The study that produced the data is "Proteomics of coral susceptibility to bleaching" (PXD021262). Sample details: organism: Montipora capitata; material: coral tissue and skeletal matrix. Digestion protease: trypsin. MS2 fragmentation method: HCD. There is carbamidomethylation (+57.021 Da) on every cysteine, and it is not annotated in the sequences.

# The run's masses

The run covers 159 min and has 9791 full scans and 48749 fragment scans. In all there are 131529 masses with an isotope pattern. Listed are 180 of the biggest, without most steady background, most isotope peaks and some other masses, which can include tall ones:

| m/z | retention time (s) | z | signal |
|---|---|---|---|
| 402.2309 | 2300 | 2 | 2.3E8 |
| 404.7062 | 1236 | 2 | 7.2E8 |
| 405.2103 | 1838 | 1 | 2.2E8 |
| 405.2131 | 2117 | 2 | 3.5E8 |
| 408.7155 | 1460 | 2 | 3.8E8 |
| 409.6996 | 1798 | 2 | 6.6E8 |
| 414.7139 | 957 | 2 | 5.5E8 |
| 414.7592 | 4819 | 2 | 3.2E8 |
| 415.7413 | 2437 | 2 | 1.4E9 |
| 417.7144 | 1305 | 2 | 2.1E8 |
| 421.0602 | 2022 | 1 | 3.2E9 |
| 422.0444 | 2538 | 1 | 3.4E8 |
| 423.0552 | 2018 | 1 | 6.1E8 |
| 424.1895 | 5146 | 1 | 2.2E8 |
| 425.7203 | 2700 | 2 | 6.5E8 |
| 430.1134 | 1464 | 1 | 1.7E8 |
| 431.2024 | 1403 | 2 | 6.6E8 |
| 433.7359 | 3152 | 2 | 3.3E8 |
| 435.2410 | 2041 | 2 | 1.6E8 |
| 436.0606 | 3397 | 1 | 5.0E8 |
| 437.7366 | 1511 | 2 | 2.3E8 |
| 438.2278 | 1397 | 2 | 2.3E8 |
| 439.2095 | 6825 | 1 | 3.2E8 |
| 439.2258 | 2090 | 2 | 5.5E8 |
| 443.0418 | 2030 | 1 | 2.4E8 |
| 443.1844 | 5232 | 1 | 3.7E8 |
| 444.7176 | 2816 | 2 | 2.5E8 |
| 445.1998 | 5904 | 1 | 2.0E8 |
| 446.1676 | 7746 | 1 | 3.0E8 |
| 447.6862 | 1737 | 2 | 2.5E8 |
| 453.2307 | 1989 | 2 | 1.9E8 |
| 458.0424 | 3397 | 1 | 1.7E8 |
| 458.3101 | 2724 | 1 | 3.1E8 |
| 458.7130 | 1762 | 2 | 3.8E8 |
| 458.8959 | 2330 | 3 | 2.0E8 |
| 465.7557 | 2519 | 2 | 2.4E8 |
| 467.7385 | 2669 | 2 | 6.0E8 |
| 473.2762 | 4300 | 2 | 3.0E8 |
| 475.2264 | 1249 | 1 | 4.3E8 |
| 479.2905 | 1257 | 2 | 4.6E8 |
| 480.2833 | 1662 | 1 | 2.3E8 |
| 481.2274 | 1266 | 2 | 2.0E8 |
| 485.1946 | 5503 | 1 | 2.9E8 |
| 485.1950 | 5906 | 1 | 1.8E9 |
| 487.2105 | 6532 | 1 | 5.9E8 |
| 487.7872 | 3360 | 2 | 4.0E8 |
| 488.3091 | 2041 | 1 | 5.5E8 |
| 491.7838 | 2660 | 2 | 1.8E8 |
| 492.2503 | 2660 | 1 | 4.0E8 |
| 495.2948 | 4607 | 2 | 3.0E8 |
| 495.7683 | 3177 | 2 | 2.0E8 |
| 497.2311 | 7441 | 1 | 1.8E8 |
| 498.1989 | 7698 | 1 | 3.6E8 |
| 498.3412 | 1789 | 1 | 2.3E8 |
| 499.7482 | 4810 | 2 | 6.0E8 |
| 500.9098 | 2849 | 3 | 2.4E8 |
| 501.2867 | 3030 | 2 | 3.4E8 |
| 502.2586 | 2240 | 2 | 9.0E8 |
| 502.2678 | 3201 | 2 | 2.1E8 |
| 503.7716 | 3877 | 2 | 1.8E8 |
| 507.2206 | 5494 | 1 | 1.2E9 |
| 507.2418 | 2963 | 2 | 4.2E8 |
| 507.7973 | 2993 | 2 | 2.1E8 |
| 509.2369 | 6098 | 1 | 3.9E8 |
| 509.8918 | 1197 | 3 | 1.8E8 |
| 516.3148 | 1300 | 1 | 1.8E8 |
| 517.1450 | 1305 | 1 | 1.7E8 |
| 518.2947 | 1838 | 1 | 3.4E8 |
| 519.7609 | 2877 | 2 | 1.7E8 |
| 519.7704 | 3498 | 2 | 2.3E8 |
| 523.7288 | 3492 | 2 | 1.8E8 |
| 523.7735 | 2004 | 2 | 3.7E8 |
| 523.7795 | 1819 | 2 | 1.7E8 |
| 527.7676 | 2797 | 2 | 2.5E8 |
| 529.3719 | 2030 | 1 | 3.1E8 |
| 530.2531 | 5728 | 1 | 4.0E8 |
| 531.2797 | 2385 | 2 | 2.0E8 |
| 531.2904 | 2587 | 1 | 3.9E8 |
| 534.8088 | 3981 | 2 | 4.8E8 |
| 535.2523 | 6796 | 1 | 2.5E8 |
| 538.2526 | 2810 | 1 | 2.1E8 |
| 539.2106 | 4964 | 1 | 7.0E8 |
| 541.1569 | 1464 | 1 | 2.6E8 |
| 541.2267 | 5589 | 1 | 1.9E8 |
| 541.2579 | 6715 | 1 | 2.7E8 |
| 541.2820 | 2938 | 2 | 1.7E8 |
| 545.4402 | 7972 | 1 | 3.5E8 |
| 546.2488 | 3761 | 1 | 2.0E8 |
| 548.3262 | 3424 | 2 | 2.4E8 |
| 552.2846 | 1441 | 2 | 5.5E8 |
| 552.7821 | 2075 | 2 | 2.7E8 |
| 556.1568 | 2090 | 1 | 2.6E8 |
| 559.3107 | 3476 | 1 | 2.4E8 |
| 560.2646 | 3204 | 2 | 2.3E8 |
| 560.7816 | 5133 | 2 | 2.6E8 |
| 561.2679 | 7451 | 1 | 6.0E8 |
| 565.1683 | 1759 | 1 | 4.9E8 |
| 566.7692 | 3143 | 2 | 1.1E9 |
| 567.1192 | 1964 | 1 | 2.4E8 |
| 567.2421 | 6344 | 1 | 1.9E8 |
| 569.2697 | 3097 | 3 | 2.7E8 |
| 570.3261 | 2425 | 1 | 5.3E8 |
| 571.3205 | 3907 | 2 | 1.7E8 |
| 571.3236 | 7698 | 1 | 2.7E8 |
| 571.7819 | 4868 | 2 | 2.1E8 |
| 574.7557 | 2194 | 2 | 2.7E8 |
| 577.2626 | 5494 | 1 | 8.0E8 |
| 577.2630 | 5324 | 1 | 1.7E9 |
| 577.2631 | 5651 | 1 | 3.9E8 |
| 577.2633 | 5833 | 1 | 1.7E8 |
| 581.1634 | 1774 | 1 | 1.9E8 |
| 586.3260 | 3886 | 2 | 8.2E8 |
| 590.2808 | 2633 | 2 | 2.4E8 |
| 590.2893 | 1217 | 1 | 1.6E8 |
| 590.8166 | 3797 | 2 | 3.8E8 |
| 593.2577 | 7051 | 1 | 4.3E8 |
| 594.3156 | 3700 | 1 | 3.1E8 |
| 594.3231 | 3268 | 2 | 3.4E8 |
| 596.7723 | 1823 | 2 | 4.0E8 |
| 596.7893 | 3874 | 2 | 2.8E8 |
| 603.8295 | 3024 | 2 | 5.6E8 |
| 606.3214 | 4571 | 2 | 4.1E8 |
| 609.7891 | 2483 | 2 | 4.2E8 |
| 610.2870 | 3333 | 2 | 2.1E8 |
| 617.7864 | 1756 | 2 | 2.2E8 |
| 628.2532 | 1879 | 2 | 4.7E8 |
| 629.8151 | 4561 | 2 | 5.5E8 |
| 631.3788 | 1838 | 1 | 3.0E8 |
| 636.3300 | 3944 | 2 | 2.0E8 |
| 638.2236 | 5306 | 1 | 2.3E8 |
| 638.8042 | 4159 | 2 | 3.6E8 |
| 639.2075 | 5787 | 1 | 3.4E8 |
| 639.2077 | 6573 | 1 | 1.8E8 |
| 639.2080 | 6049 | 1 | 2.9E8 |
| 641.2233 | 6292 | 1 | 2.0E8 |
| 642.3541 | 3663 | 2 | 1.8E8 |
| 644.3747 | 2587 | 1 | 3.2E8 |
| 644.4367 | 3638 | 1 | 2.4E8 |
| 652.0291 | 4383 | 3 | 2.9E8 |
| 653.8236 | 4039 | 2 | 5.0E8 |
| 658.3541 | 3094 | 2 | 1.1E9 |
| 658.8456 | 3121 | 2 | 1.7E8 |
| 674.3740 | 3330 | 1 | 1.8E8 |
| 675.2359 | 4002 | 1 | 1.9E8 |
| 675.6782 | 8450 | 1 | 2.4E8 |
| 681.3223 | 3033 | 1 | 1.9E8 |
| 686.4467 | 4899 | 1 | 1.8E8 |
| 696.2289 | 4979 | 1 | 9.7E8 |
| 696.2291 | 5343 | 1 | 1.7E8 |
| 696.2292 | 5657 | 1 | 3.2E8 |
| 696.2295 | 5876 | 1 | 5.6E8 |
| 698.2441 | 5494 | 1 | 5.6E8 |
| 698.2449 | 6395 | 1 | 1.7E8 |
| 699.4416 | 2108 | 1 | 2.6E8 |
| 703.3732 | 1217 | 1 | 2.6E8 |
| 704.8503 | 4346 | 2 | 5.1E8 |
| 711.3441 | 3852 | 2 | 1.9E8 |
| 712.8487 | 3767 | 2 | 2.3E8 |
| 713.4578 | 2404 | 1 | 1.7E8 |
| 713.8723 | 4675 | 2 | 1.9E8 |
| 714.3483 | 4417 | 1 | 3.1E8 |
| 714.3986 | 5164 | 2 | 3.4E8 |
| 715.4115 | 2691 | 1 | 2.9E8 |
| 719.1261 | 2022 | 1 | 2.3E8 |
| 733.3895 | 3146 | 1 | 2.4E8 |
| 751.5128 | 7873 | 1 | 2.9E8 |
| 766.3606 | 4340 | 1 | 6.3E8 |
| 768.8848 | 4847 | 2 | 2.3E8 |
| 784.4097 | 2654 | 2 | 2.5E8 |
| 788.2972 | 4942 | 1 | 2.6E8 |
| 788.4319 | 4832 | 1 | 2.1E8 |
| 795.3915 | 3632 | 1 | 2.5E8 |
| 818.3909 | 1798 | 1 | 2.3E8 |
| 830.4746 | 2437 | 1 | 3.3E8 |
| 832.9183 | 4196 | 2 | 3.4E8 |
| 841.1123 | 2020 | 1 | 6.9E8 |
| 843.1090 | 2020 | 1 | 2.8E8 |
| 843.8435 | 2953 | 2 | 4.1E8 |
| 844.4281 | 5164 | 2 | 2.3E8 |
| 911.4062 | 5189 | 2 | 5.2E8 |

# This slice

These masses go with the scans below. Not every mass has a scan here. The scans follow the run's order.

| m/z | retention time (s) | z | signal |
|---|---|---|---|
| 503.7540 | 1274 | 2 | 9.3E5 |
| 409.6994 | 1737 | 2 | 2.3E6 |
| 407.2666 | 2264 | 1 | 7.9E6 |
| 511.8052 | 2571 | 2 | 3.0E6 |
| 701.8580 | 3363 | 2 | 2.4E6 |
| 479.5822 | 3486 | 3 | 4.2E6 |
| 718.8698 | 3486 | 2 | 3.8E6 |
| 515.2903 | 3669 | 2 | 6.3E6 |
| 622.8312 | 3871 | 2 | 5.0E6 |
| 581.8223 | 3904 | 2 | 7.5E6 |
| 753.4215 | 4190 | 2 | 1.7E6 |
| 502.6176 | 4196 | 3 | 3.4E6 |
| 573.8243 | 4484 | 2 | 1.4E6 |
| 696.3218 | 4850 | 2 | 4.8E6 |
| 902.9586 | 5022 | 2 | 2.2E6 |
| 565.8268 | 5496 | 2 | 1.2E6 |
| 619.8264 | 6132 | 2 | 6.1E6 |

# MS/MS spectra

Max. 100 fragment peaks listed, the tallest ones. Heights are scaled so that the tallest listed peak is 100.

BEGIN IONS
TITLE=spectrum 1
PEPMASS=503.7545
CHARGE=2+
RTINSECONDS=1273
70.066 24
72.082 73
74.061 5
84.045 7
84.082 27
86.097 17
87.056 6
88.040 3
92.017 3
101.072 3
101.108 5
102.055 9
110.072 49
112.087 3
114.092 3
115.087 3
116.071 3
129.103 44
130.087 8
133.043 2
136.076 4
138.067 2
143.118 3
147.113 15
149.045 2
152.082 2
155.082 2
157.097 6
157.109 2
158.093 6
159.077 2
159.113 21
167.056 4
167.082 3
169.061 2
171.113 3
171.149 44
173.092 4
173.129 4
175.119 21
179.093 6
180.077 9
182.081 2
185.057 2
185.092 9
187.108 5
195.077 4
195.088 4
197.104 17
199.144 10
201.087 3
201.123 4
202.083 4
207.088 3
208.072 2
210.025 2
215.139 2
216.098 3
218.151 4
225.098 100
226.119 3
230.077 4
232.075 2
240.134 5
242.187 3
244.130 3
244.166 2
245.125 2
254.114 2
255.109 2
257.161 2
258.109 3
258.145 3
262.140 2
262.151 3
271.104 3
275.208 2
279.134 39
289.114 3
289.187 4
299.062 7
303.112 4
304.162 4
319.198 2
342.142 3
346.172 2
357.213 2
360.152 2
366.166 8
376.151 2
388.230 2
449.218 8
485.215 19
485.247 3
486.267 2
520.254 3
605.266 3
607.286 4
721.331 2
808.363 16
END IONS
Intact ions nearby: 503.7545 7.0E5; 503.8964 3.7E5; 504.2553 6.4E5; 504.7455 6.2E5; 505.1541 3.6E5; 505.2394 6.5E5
Proposed peptide: VVSNSACAAK
Confidence in the match: 98%
Peak annotations: 147.11 y1, 218.15 y2, 289.19 y3, 449.22 y4, 520.25 y5, 607.29 y6, 721.33 y7, 808.36 y8, 199.14 b2, 129.10 y1-H2O, 130.09 y1-NH3, 201.12 y2-NH3, 171.15 a2, 271.10 internal SNS-H2O, 289.11 internal SNS, 303.11 internal ACA, 360.15 internal SNSA, 72.08 imm V, 84.08 imm K-NH3, 87.06 imm N, 101.11 imm K, 133.04 imm C(cam)

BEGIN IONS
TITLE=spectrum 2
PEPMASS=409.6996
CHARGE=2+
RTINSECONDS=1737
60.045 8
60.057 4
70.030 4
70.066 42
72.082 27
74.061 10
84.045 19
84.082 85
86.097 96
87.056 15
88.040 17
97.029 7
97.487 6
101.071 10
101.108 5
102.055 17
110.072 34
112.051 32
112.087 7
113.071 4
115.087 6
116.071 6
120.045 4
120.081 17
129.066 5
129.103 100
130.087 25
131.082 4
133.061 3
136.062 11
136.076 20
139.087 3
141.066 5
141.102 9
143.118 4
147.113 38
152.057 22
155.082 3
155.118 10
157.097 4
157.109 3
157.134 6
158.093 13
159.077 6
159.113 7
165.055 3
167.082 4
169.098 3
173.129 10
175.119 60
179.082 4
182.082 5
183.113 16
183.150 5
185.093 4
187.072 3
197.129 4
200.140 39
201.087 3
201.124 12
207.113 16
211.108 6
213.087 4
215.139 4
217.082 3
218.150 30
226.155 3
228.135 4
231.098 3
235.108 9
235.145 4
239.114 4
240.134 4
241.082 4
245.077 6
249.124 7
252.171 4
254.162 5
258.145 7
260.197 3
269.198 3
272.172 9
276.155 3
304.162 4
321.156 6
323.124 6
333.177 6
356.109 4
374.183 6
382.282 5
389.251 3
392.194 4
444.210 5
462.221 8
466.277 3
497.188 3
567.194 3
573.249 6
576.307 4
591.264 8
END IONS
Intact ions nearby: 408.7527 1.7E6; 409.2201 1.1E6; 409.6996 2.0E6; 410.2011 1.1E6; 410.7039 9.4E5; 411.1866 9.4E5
Proposed peptide: unassigned

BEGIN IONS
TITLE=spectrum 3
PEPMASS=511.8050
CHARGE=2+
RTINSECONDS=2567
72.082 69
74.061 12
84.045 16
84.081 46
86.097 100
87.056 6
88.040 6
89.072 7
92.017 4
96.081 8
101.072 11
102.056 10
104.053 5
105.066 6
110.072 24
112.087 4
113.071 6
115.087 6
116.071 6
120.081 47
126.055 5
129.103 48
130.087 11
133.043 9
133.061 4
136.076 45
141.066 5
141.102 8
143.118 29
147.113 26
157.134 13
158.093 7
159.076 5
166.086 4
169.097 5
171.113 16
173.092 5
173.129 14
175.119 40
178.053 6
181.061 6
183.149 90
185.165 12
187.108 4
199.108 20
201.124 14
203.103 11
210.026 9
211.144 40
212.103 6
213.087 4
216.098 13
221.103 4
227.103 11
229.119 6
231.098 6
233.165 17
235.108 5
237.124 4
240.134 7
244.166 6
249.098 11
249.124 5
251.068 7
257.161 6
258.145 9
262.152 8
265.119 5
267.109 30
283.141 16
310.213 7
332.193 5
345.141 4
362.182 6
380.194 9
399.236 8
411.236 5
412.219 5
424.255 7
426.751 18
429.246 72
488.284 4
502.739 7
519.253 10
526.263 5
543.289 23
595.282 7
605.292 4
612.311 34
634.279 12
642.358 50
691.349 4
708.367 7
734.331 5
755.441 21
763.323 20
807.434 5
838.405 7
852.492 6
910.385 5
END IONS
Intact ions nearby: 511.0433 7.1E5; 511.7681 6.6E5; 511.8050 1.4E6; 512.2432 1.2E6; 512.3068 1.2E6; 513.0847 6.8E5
Proposed peptide: VAPIVNPGQK
Confidence in the match: 99%
Peak annotations: 147.11 y1, 332.19 y3, 429.25 y4, 543.29 y5, 642.36 y6, 755.44 y7, 852.49 y8, 426.75 y8(2+), 171.11 b2, 129.10 y1-H2O, 130.09 y1-NH3, 257.16 y2-H2O, 258.15 y2-NH3, 411.24 y4-H2O, 412.22 y4-NH3, 526.26 y5-NH3, 143.12 a2, 283.14 internal PGQ, 310.21 internal PIV, 424.26 internal PIVN, 72.08 imm V, 84.05 imm Q-NH3, 84.08 imm K-NH3, 86.10 imm L/I, 87.06 imm N, 101.07 imm Q

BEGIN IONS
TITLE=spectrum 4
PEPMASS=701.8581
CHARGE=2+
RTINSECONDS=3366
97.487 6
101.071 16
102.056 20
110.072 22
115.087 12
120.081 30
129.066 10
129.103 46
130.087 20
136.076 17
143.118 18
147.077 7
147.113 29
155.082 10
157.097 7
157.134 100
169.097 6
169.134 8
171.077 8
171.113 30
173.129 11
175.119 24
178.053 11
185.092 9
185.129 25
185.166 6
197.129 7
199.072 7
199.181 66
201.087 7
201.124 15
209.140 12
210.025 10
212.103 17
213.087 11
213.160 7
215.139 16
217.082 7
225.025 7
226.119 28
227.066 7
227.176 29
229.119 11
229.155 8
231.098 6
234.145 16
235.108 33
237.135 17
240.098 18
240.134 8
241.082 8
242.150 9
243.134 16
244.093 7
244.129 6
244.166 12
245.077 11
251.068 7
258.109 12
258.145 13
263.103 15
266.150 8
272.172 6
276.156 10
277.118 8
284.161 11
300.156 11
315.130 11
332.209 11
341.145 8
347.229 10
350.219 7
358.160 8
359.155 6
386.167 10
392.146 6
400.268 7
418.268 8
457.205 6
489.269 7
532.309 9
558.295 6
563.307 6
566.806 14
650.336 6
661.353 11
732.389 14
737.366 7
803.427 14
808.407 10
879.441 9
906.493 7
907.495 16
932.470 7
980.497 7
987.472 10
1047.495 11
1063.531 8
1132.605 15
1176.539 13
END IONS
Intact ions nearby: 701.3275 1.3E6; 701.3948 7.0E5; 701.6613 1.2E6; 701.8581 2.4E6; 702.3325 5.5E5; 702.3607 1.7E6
Proposed peptide: ILEDEAAENAISK
Confidence in the match: 99%
Peak annotations: 147.11 y1, 234.15 y2, 347.23 y3, 418.27 y4, 532.31 y5, 661.35 y6, 732.39 y7, 803.43 y8, 932.47 y9, 1047.50 y10, 1176.54 y11, 227.18 b2, 129.10 y1-H2O, 130.09 y1-NH3, 199.18 a2, 102.06 imm E

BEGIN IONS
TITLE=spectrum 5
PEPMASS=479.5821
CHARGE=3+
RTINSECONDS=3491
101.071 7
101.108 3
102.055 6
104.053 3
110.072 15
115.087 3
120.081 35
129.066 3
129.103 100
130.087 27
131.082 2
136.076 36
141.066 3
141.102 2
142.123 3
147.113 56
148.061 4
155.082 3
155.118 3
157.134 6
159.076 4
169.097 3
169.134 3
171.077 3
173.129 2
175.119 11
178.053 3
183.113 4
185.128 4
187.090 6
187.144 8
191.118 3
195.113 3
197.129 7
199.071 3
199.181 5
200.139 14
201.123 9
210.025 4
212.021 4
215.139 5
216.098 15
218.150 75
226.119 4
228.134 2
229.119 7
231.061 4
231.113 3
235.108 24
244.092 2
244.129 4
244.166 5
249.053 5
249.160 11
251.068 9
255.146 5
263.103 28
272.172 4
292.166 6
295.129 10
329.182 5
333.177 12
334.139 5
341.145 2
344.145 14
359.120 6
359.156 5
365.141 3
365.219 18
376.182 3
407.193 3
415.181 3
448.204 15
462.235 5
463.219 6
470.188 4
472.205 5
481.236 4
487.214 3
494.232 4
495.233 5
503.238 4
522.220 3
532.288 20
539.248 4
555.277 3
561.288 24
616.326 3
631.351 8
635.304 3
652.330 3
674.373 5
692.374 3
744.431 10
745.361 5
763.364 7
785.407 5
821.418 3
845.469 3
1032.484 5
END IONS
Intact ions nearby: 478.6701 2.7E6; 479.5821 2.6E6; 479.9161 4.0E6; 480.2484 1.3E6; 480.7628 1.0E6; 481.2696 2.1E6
Proposed peptide: LYKDDQILDDAK
Confidence in the match: 99%
Peak annotations: 147.11 y1, 218.15 y2, 333.18 y3, 448.20 y4, 561.29 y5, 674.37 y6, 1032.48 y9, 635.30 b5, 763.36 b6, 129.10 y1-H2O, 130.09 y1-NH3, 200.14 y2-H2O, 201.12 y2-NH3, 785.41 y7-NH3, 249.16 a2, 344.15 internal LDD, 359.12 internal DDQ, 359.16 internal KDD, 407.19 internal YKD, 415.18 internal LDDA, 472.21 internal DDQI, 487.21 internal KDDQ, 522.22 internal YKDD, 101.07 imm Q, 101.11 imm K, 136.08 imm Y

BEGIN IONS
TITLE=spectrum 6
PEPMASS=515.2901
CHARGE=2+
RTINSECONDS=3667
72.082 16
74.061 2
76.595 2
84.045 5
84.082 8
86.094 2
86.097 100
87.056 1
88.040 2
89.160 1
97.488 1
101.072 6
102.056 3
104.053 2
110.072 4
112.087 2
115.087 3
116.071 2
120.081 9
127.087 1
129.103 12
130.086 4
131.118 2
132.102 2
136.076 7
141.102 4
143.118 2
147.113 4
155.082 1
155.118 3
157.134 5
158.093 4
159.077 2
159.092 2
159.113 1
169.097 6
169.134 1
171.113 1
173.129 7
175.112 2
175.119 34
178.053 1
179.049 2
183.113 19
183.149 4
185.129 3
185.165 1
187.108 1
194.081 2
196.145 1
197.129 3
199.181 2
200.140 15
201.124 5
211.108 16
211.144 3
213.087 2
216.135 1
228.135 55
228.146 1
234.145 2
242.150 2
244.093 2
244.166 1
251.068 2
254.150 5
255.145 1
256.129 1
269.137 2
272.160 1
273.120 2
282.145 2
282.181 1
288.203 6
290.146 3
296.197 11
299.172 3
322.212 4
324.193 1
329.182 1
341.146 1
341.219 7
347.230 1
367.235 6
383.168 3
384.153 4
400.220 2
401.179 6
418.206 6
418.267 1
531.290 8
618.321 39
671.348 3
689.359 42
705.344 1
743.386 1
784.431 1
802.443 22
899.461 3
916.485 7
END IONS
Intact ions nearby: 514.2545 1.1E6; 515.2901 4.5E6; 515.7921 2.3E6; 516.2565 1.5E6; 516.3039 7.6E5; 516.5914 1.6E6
Proposed peptide: LNLASIQDR
Confidence in the match: 99%
Peak annotations: 175.12 y1, 290.15 y2, 418.21 y3, 531.29 y4, 618.32 y5, 689.36 y6, 802.44 y7, 916.49 y8, 228.14 b2, 341.22 b3, 158.09 y1-NH3, 273.12 y2-NH3, 401.18 y3-NH3, 671.35 y6-H2O, 784.43 y7-H2O, 899.46 y8-NH3, 211.11 b2-NH3, 324.19 b3-NH3, 200.14 a2, 157.13 internal LA-CO, 159.08 internal AS, 173.13 internal SI-CO, 183.11 internal SI-H2O, 185.13 internal LA, 201.12 internal SI, 242.15 internal IQ, 244.09 internal QD, 254.15 internal LAS-H2O, 272.16 internal LAS, 299.17 internal NLA, 329.18 internal SIQ, 400.22 internal ASIQ, 84.05 imm Q-NH3, 86.10 imm L/I, 87.06 imm N, 88.04 imm D, 101.07 imm Q, 112.09 imm R-NH3

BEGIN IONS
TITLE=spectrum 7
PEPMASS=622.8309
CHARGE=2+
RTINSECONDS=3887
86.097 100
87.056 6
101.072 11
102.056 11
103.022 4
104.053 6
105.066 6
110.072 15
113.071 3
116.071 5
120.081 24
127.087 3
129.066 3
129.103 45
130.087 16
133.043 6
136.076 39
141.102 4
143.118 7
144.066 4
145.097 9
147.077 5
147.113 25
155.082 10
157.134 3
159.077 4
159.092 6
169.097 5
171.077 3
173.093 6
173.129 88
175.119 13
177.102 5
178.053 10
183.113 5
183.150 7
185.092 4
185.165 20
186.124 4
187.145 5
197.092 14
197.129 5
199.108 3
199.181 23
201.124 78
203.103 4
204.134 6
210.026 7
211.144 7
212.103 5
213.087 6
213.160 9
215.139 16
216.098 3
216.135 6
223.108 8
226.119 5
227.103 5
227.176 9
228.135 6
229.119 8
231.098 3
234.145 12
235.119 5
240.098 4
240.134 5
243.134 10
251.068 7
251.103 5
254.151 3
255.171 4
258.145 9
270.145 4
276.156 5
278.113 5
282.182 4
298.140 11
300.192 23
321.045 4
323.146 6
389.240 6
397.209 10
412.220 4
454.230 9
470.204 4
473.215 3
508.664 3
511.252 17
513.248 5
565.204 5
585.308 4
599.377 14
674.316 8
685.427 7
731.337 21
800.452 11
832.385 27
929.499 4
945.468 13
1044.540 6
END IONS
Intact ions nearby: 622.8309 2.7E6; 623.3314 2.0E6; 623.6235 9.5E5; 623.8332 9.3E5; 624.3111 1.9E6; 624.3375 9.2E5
Proposed peptide: SIVLTGYGGYSK
Confidence in the match: 99%
Peak annotations: 147.11 y1, 234.15 y2, 397.21 y3, 454.23 y4, 511.25 y5, 674.32 y6, 731.34 y7, 832.39 y8, 945.47 y9, 1044.54 y10, 201.12 b2, 300.19 b3, 129.10 y1-H2O, 130.09 y1-NH3, 216.14 y2-H2O, 183.11 b2-H2O, 282.18 b3-H2O, 173.13 a2, 159.08 internal TG, 185.17 internal IV-CO, 187.15 internal LT-CO, 197.13 internal LT-H2O, 213.16 internal IV, 215.14 internal LT, 223.11 internal YS-CO, 251.10 internal YS, 278.11 internal GYG, 86.10 imm L/I, 136.08 imm Y

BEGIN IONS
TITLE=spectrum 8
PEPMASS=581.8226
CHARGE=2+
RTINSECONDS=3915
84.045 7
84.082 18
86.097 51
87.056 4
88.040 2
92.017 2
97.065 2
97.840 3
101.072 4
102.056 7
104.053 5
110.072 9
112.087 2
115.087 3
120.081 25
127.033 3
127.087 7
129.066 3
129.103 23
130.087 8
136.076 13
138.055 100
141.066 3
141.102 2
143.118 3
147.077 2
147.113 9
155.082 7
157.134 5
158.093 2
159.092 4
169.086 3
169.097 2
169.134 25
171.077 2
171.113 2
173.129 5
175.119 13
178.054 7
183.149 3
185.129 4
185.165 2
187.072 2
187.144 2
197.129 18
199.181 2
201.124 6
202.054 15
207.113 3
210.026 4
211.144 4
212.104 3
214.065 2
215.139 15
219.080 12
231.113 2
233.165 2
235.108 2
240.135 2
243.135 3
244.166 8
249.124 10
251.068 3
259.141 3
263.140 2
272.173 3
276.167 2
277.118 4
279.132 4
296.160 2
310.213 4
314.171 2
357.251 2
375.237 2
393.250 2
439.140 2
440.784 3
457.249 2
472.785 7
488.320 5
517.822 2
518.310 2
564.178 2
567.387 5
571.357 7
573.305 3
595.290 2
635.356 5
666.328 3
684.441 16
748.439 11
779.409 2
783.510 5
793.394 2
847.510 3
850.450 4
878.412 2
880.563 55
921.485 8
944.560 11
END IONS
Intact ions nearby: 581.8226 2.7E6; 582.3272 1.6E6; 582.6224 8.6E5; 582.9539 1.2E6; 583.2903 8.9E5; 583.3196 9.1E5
Proposed peptide: AM[Oxidation]PVIM[Oxidation]LVTR
Confidence in the match: 99%
Peak annotations: 175.12 y1, 276.17 y2, 375.24 y3, 488.32 y4, 635.36 y5, 748.44 y6, 847.51 y7, 944.56 y8, 472.79 y8(2+), 219.08 b2, 158.09 y1-NH3, 259.14 y2-NH3, 571.36 y5-CH4SO, 684.44 y6-CH4SO, 783.51 y7-CH4SO, 880.56 y8-CH4SO, 440.78 y8-CH4SO(2+), 155.08 b2-CH4SO, 573.31 precursor-NH3(2+), 86.10 imm L/I, 104.05 imm M, 112.09 imm R-NH3

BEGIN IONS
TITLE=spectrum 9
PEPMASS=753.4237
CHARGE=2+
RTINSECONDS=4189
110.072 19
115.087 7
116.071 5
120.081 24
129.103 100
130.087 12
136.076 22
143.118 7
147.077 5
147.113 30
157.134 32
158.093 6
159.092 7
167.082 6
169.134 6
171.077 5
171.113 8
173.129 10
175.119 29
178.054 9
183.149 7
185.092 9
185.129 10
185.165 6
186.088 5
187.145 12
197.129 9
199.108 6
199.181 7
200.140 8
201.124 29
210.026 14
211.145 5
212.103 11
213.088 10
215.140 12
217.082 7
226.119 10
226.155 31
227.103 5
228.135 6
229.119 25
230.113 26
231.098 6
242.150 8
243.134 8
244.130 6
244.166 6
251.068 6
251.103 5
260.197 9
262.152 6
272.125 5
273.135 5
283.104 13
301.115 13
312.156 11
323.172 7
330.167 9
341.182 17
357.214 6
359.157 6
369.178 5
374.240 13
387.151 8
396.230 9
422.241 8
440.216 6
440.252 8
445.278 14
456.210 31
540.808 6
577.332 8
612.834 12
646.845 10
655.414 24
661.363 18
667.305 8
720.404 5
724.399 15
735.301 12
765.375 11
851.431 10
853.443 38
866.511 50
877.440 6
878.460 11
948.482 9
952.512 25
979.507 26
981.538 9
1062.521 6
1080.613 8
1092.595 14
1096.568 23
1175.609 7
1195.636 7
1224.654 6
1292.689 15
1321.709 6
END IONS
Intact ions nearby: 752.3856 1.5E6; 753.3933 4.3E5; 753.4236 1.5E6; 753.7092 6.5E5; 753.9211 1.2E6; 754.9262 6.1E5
Proposed peptide: AIPKDDPNPLANLK
Confidence in the match: 99%
Peak annotations: 147.11 y1, 260.20 y2, 374.24 y3, 445.28 y4, 655.41 y6, 866.51 y8, 981.54 y9, 1096.57 y10, 1224.65 y11, 612.83 y11(2+), 1321.71 y12, 661.36 y12(2+), 185.13 b2, 851.43 b8, 948.48 b9, 129.10 y1-H2O, 130.09 y1-NH3, 357.21 y3-NH3, 157.13 a2, 341.18 internal PKD, 359.16 internal KDD, 422.24 internal PNPL, 456.21 internal PKDD, 667.31 internal PKDDPN

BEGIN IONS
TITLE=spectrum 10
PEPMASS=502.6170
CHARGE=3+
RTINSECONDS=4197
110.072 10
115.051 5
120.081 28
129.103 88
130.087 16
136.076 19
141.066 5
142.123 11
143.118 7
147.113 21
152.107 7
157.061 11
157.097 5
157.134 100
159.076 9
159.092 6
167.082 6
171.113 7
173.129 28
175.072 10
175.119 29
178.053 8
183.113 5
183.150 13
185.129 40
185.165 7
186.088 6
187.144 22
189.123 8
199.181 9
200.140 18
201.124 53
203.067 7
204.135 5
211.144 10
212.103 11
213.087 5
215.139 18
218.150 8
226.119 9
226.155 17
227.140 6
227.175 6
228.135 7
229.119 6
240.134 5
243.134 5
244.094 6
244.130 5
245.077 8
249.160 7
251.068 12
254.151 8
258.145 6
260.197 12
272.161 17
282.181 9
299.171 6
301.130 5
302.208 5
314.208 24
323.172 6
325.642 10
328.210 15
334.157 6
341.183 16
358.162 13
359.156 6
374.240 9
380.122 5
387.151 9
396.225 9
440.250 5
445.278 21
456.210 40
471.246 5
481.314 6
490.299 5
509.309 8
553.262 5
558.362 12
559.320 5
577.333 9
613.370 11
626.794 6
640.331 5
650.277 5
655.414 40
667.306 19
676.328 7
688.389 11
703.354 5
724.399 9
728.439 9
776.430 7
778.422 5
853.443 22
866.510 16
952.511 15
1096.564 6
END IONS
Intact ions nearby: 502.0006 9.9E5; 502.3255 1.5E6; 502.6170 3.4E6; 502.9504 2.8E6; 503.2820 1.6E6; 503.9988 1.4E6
The same neutral mass as scan 9, in a different charge state and at about the same time. Shared peaks include that scan's b2, y1, y2, y3, y4, y6, y8 and y10.
Proposed peptide: AIPKDDPNPLANLK
Confidence in the match: 99%
Peak annotations: 147.11 y1, 260.20 y2, 374.24 y3, 445.28 y4, 558.36 y5, 655.41 y6, 328.21 y6(2+), 866.51 y8, 1096.56 y10, 185.13 b2, 282.18 b3, 640.33 b6, 129.10 y1-H2O, 130.09 y1-NH3, 254.15 b5-H2O(2+), 157.13 a2, 299.17 internal LAN, 341.18 internal PKD, 359.16 internal KDD, 396.23 internal NPLA, 456.21 internal PKDD, 509.31 internal PLANL, 553.26 internal PKDDP, 667.31 internal PKDDPN

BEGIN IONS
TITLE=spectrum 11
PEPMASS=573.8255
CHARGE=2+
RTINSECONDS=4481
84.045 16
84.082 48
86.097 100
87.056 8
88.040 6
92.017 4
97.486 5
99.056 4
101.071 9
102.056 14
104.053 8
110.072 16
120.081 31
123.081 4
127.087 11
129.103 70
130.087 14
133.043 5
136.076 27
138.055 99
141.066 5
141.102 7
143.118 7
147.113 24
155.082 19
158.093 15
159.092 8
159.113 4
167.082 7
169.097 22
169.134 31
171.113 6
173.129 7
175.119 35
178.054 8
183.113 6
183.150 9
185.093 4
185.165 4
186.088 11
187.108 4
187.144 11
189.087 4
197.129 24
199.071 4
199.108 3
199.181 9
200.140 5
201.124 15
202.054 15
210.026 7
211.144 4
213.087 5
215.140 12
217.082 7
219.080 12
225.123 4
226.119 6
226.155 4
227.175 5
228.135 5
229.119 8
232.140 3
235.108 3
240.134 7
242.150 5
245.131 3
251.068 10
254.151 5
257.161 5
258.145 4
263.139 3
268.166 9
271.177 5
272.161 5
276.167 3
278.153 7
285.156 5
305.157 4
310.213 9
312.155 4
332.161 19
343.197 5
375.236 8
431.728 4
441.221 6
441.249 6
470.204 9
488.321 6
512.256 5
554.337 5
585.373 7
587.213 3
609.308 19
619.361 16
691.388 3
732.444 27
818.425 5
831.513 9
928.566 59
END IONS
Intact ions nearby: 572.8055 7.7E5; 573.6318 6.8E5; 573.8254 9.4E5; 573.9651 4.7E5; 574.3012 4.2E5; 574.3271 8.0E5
Relative to scan 8, the neutral mass is about 15.99 Da lighter. Shared peaks include that scan's b2, y1, y2, y3 and y4. Moved by the same mass: that scan's y5 to 619.36, y6 to 732.44, y7 to 831.51, y8 to 928.57.
Proposed peptide: AM[Oxidation]PVIMLVTR
Confidence in the match: 99%
Peak annotations: 175.12 y1, 276.17 y2, 375.24 y3, 488.32 y4, 619.36 y5, 732.44 y6, 831.51 y7, 928.57 y8, 219.08 b2, 158.09 y1-NH3, 155.08 b2-CH4SO, 310.21 internal PVI, 554.34 internal PVIML, 86.10 imm L/I, 104.05 imm M

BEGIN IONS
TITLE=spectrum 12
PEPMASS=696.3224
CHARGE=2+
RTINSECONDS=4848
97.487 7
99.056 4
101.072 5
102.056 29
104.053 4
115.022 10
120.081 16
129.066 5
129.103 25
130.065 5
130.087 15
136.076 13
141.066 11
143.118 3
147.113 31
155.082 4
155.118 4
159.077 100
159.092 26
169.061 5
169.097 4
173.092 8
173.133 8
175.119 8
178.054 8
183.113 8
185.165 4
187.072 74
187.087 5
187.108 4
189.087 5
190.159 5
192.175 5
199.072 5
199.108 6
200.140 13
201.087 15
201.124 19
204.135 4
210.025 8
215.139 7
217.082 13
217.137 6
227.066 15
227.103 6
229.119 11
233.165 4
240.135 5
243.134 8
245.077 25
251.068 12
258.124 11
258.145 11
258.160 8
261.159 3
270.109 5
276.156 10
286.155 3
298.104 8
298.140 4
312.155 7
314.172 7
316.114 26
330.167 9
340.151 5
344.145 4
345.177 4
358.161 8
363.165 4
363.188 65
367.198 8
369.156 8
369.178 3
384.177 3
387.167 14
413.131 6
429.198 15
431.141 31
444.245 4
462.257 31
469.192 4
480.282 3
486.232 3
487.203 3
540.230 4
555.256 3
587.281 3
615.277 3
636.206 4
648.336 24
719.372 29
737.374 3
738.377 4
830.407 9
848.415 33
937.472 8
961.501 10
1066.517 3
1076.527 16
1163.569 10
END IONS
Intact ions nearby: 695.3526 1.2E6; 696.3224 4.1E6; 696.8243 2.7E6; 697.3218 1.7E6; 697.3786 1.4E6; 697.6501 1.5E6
Proposed peptide: DAEDIEAWVSEK
Confidence in the match: 99%
Peak annotations: 147.11 y1, 276.16 y2, 363.19 y3, 462.26 y4, 648.34 y5, 719.37 y6, 848.42 y7, 961.50 y8, 1076.53 y9, 187.07 b2, 316.11 b3, 431.14 b4, 129.10 y1-H2O, 130.09 y1-NH3, 258.15 y2-H2O, 345.18 y3-H2O, 444.25 y4-H2O, 830.41 y7-H2O, 169.06 b2-H2O, 298.10 b3-H2O, 413.13 b4-H2O, 159.08 a2, 169.10 internal VS-H2O, 173.09 internal AE-CO, 187.11 internal VS, 189.09 internal SE-CO, 199.07 internal SE-H2O, 201.09 internal AE, 201.12 internal DI-CO, 215.14 internal IE-CO, 217.08 internal SE, 227.07 internal ED-H2O, 229.12 internal DI, 243.13 internal IE, 245.08 internal ED, 258.12 internal AW, 258.16 internal WV-CO, 286.16 internal WV, 314.17 internal IEA, 340.15 internal EDI-H2O, 358.16 internal EDI, 369.16 internal EAW-H2O, 387.17 internal EAW, 429.20 internal AEDI, 486.23 internal EAWV, 487.20 internal EDIE, 102.06 imm E, 159.09 imm W

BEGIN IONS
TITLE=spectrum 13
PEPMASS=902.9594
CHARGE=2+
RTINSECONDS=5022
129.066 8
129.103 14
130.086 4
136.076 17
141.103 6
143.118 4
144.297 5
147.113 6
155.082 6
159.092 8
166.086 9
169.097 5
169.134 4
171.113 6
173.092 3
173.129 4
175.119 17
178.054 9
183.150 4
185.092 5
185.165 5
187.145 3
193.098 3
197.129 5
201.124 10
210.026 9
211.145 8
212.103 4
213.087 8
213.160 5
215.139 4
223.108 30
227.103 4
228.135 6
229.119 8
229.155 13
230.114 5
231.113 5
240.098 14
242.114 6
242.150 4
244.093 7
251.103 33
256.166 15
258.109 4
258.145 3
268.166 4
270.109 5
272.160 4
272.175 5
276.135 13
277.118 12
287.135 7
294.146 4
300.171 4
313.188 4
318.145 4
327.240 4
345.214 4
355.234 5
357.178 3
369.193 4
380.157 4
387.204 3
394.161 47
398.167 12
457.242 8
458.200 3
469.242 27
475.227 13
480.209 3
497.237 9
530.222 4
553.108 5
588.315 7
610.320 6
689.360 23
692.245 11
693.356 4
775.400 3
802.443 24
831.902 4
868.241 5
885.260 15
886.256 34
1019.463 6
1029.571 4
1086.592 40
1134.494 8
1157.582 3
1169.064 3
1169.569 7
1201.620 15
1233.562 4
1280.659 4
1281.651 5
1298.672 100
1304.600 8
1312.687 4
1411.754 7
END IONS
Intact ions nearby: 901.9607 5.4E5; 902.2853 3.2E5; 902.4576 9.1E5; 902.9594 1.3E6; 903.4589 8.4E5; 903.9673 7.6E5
Proposed peptide: SYE[Methyl]LPDGQVITVGNE[Methyl]R
Confidence in the match: 90%
Peak annotations: 175.12 y1, 588.32 y5, 689.36 y6, 802.44 y7, 1029.57 y9, 1086.59 y10, 1201.62 y11, 1298.67 y12, 1411.75 y13, 251.10 b2, 394.16 b3, 1280.66 y12-H2O, 1281.65 y12-NH3, 223.11 a2, 258.15 internal TVG, 270.11 internal PDG, 398.17 internal PDGQ, 497.24 internal PDGQV, 610.32 internal PDGQVI, 136.08 imm Y

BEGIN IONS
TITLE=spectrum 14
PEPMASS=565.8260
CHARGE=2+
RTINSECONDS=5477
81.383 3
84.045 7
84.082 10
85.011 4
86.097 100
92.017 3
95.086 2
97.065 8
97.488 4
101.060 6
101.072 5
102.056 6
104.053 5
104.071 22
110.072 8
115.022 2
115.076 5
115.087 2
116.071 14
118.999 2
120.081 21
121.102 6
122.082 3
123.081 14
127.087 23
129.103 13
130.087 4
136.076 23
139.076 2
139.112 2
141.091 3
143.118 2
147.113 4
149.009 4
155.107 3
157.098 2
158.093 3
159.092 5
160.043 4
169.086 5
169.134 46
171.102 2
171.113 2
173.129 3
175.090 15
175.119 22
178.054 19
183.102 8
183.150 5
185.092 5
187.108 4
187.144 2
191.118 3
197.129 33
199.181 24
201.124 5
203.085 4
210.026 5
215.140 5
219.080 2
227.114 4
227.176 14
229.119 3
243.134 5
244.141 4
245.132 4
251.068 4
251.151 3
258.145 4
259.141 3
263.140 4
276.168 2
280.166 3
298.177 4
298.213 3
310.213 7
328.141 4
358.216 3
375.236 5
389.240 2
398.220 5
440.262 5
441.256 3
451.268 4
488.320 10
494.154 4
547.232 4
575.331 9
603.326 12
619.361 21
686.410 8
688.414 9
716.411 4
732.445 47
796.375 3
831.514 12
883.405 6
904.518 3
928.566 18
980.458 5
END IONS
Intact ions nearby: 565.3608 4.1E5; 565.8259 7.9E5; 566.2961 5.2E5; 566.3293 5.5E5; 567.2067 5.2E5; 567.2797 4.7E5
Compared with scan 11, this peptide measures about 16.00 Da lighter. The peaks in common include scan 11's y1, y2, y3, y4, y5, y6, y7 and y8. Shifted by that mass: scan 11's b2 to 203.09.
Proposed peptide: AMPVIMLVTR
Confidence in the match: 99%
Peak annotations: 175.12 y1, 276.17 y2, 375.24 y3, 488.32 y4, 619.36 y5, 732.45 y6, 831.51 y7, 928.57 y8, 203.09 b2, 158.09 y1-NH3, 259.14 y2-NH3, 358.22 y6-NH3(2+), 175.09 a2, 310.21 internal PVI, 441.26 internal MPVI, 86.10 imm L/I, 104.05 imm M

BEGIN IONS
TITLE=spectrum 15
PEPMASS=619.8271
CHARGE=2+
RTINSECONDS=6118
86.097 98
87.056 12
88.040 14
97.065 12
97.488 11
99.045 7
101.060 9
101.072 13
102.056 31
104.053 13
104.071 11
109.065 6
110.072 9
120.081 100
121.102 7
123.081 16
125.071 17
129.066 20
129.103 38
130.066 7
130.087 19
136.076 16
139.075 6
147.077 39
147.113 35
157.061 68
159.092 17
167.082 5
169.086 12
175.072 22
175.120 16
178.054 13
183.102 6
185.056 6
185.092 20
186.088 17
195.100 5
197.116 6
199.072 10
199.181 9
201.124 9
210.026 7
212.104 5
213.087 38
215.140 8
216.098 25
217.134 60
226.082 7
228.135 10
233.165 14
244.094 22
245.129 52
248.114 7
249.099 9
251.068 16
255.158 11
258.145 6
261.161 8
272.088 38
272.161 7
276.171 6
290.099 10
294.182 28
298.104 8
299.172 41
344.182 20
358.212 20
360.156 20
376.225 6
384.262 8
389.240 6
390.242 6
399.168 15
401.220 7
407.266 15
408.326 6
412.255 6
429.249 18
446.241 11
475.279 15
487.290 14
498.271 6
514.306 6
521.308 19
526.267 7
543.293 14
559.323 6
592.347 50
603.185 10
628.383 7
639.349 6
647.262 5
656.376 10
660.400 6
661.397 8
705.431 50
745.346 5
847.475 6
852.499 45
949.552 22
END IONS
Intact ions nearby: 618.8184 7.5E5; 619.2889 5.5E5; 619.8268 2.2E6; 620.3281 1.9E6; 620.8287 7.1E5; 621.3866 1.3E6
Proposed peptide: SSDPFIANLFK
Confidence in the match: 99%
Peak annotations: 147.11 y1, 294.18 y2, 407.27 y3, 521.31 y4, 592.35 y5, 705.43 y6, 852.50 y7, 949.55 y8, 475.28 y8(2+), 175.07 b2, 290.10 b3, 129.10 y1-H2O, 130.09 y1-NH3, 276.17 y2-H2O, 390.24 y3-NH3, 157.06 b2-H2O, 272.09 b3-H2O, 147.08 a2, 299.17 internal IAN, 358.21 internal PFI, 360.16 internal DPF, 412.26 internal IANL, 429.25 internal PFIA, 446.24 internal FIAN, 543.29 internal PFIAN, 656.38 internal PFIANL, 86.10 imm L/I, 87.06 imm N, 88.04 imm D, 120.08 imm F

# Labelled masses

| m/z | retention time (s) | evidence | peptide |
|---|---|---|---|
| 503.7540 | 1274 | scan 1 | VVSNSACAAK |
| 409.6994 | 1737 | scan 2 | unknown |
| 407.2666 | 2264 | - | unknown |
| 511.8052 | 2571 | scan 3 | VAPIVNPGQK |
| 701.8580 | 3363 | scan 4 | ILEDEAAENAISK |
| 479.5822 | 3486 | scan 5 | LYKDDQILDDAK |
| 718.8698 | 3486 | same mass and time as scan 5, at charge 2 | LYKDDQILDDAK |
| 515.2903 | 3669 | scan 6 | LNLASIQDR |
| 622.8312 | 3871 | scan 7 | SIVLTGYGGYSK |
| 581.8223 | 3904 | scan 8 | AM[Oxidation]PVIM[Oxidation]LVTR |
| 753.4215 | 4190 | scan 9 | AIPKDDPNPLANLK |
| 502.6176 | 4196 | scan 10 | AIPKDDPNPLANLK |
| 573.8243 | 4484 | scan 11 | AM[Oxidation]PVIMLVTR |
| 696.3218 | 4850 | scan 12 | DAEDIEAWVSEK |
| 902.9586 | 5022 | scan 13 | SYE[Methyl]LPDGQVITVGNE[Methyl]R |
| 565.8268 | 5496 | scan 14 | AMPVIMLVTR |
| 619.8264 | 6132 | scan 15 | SSDPFIANLFK |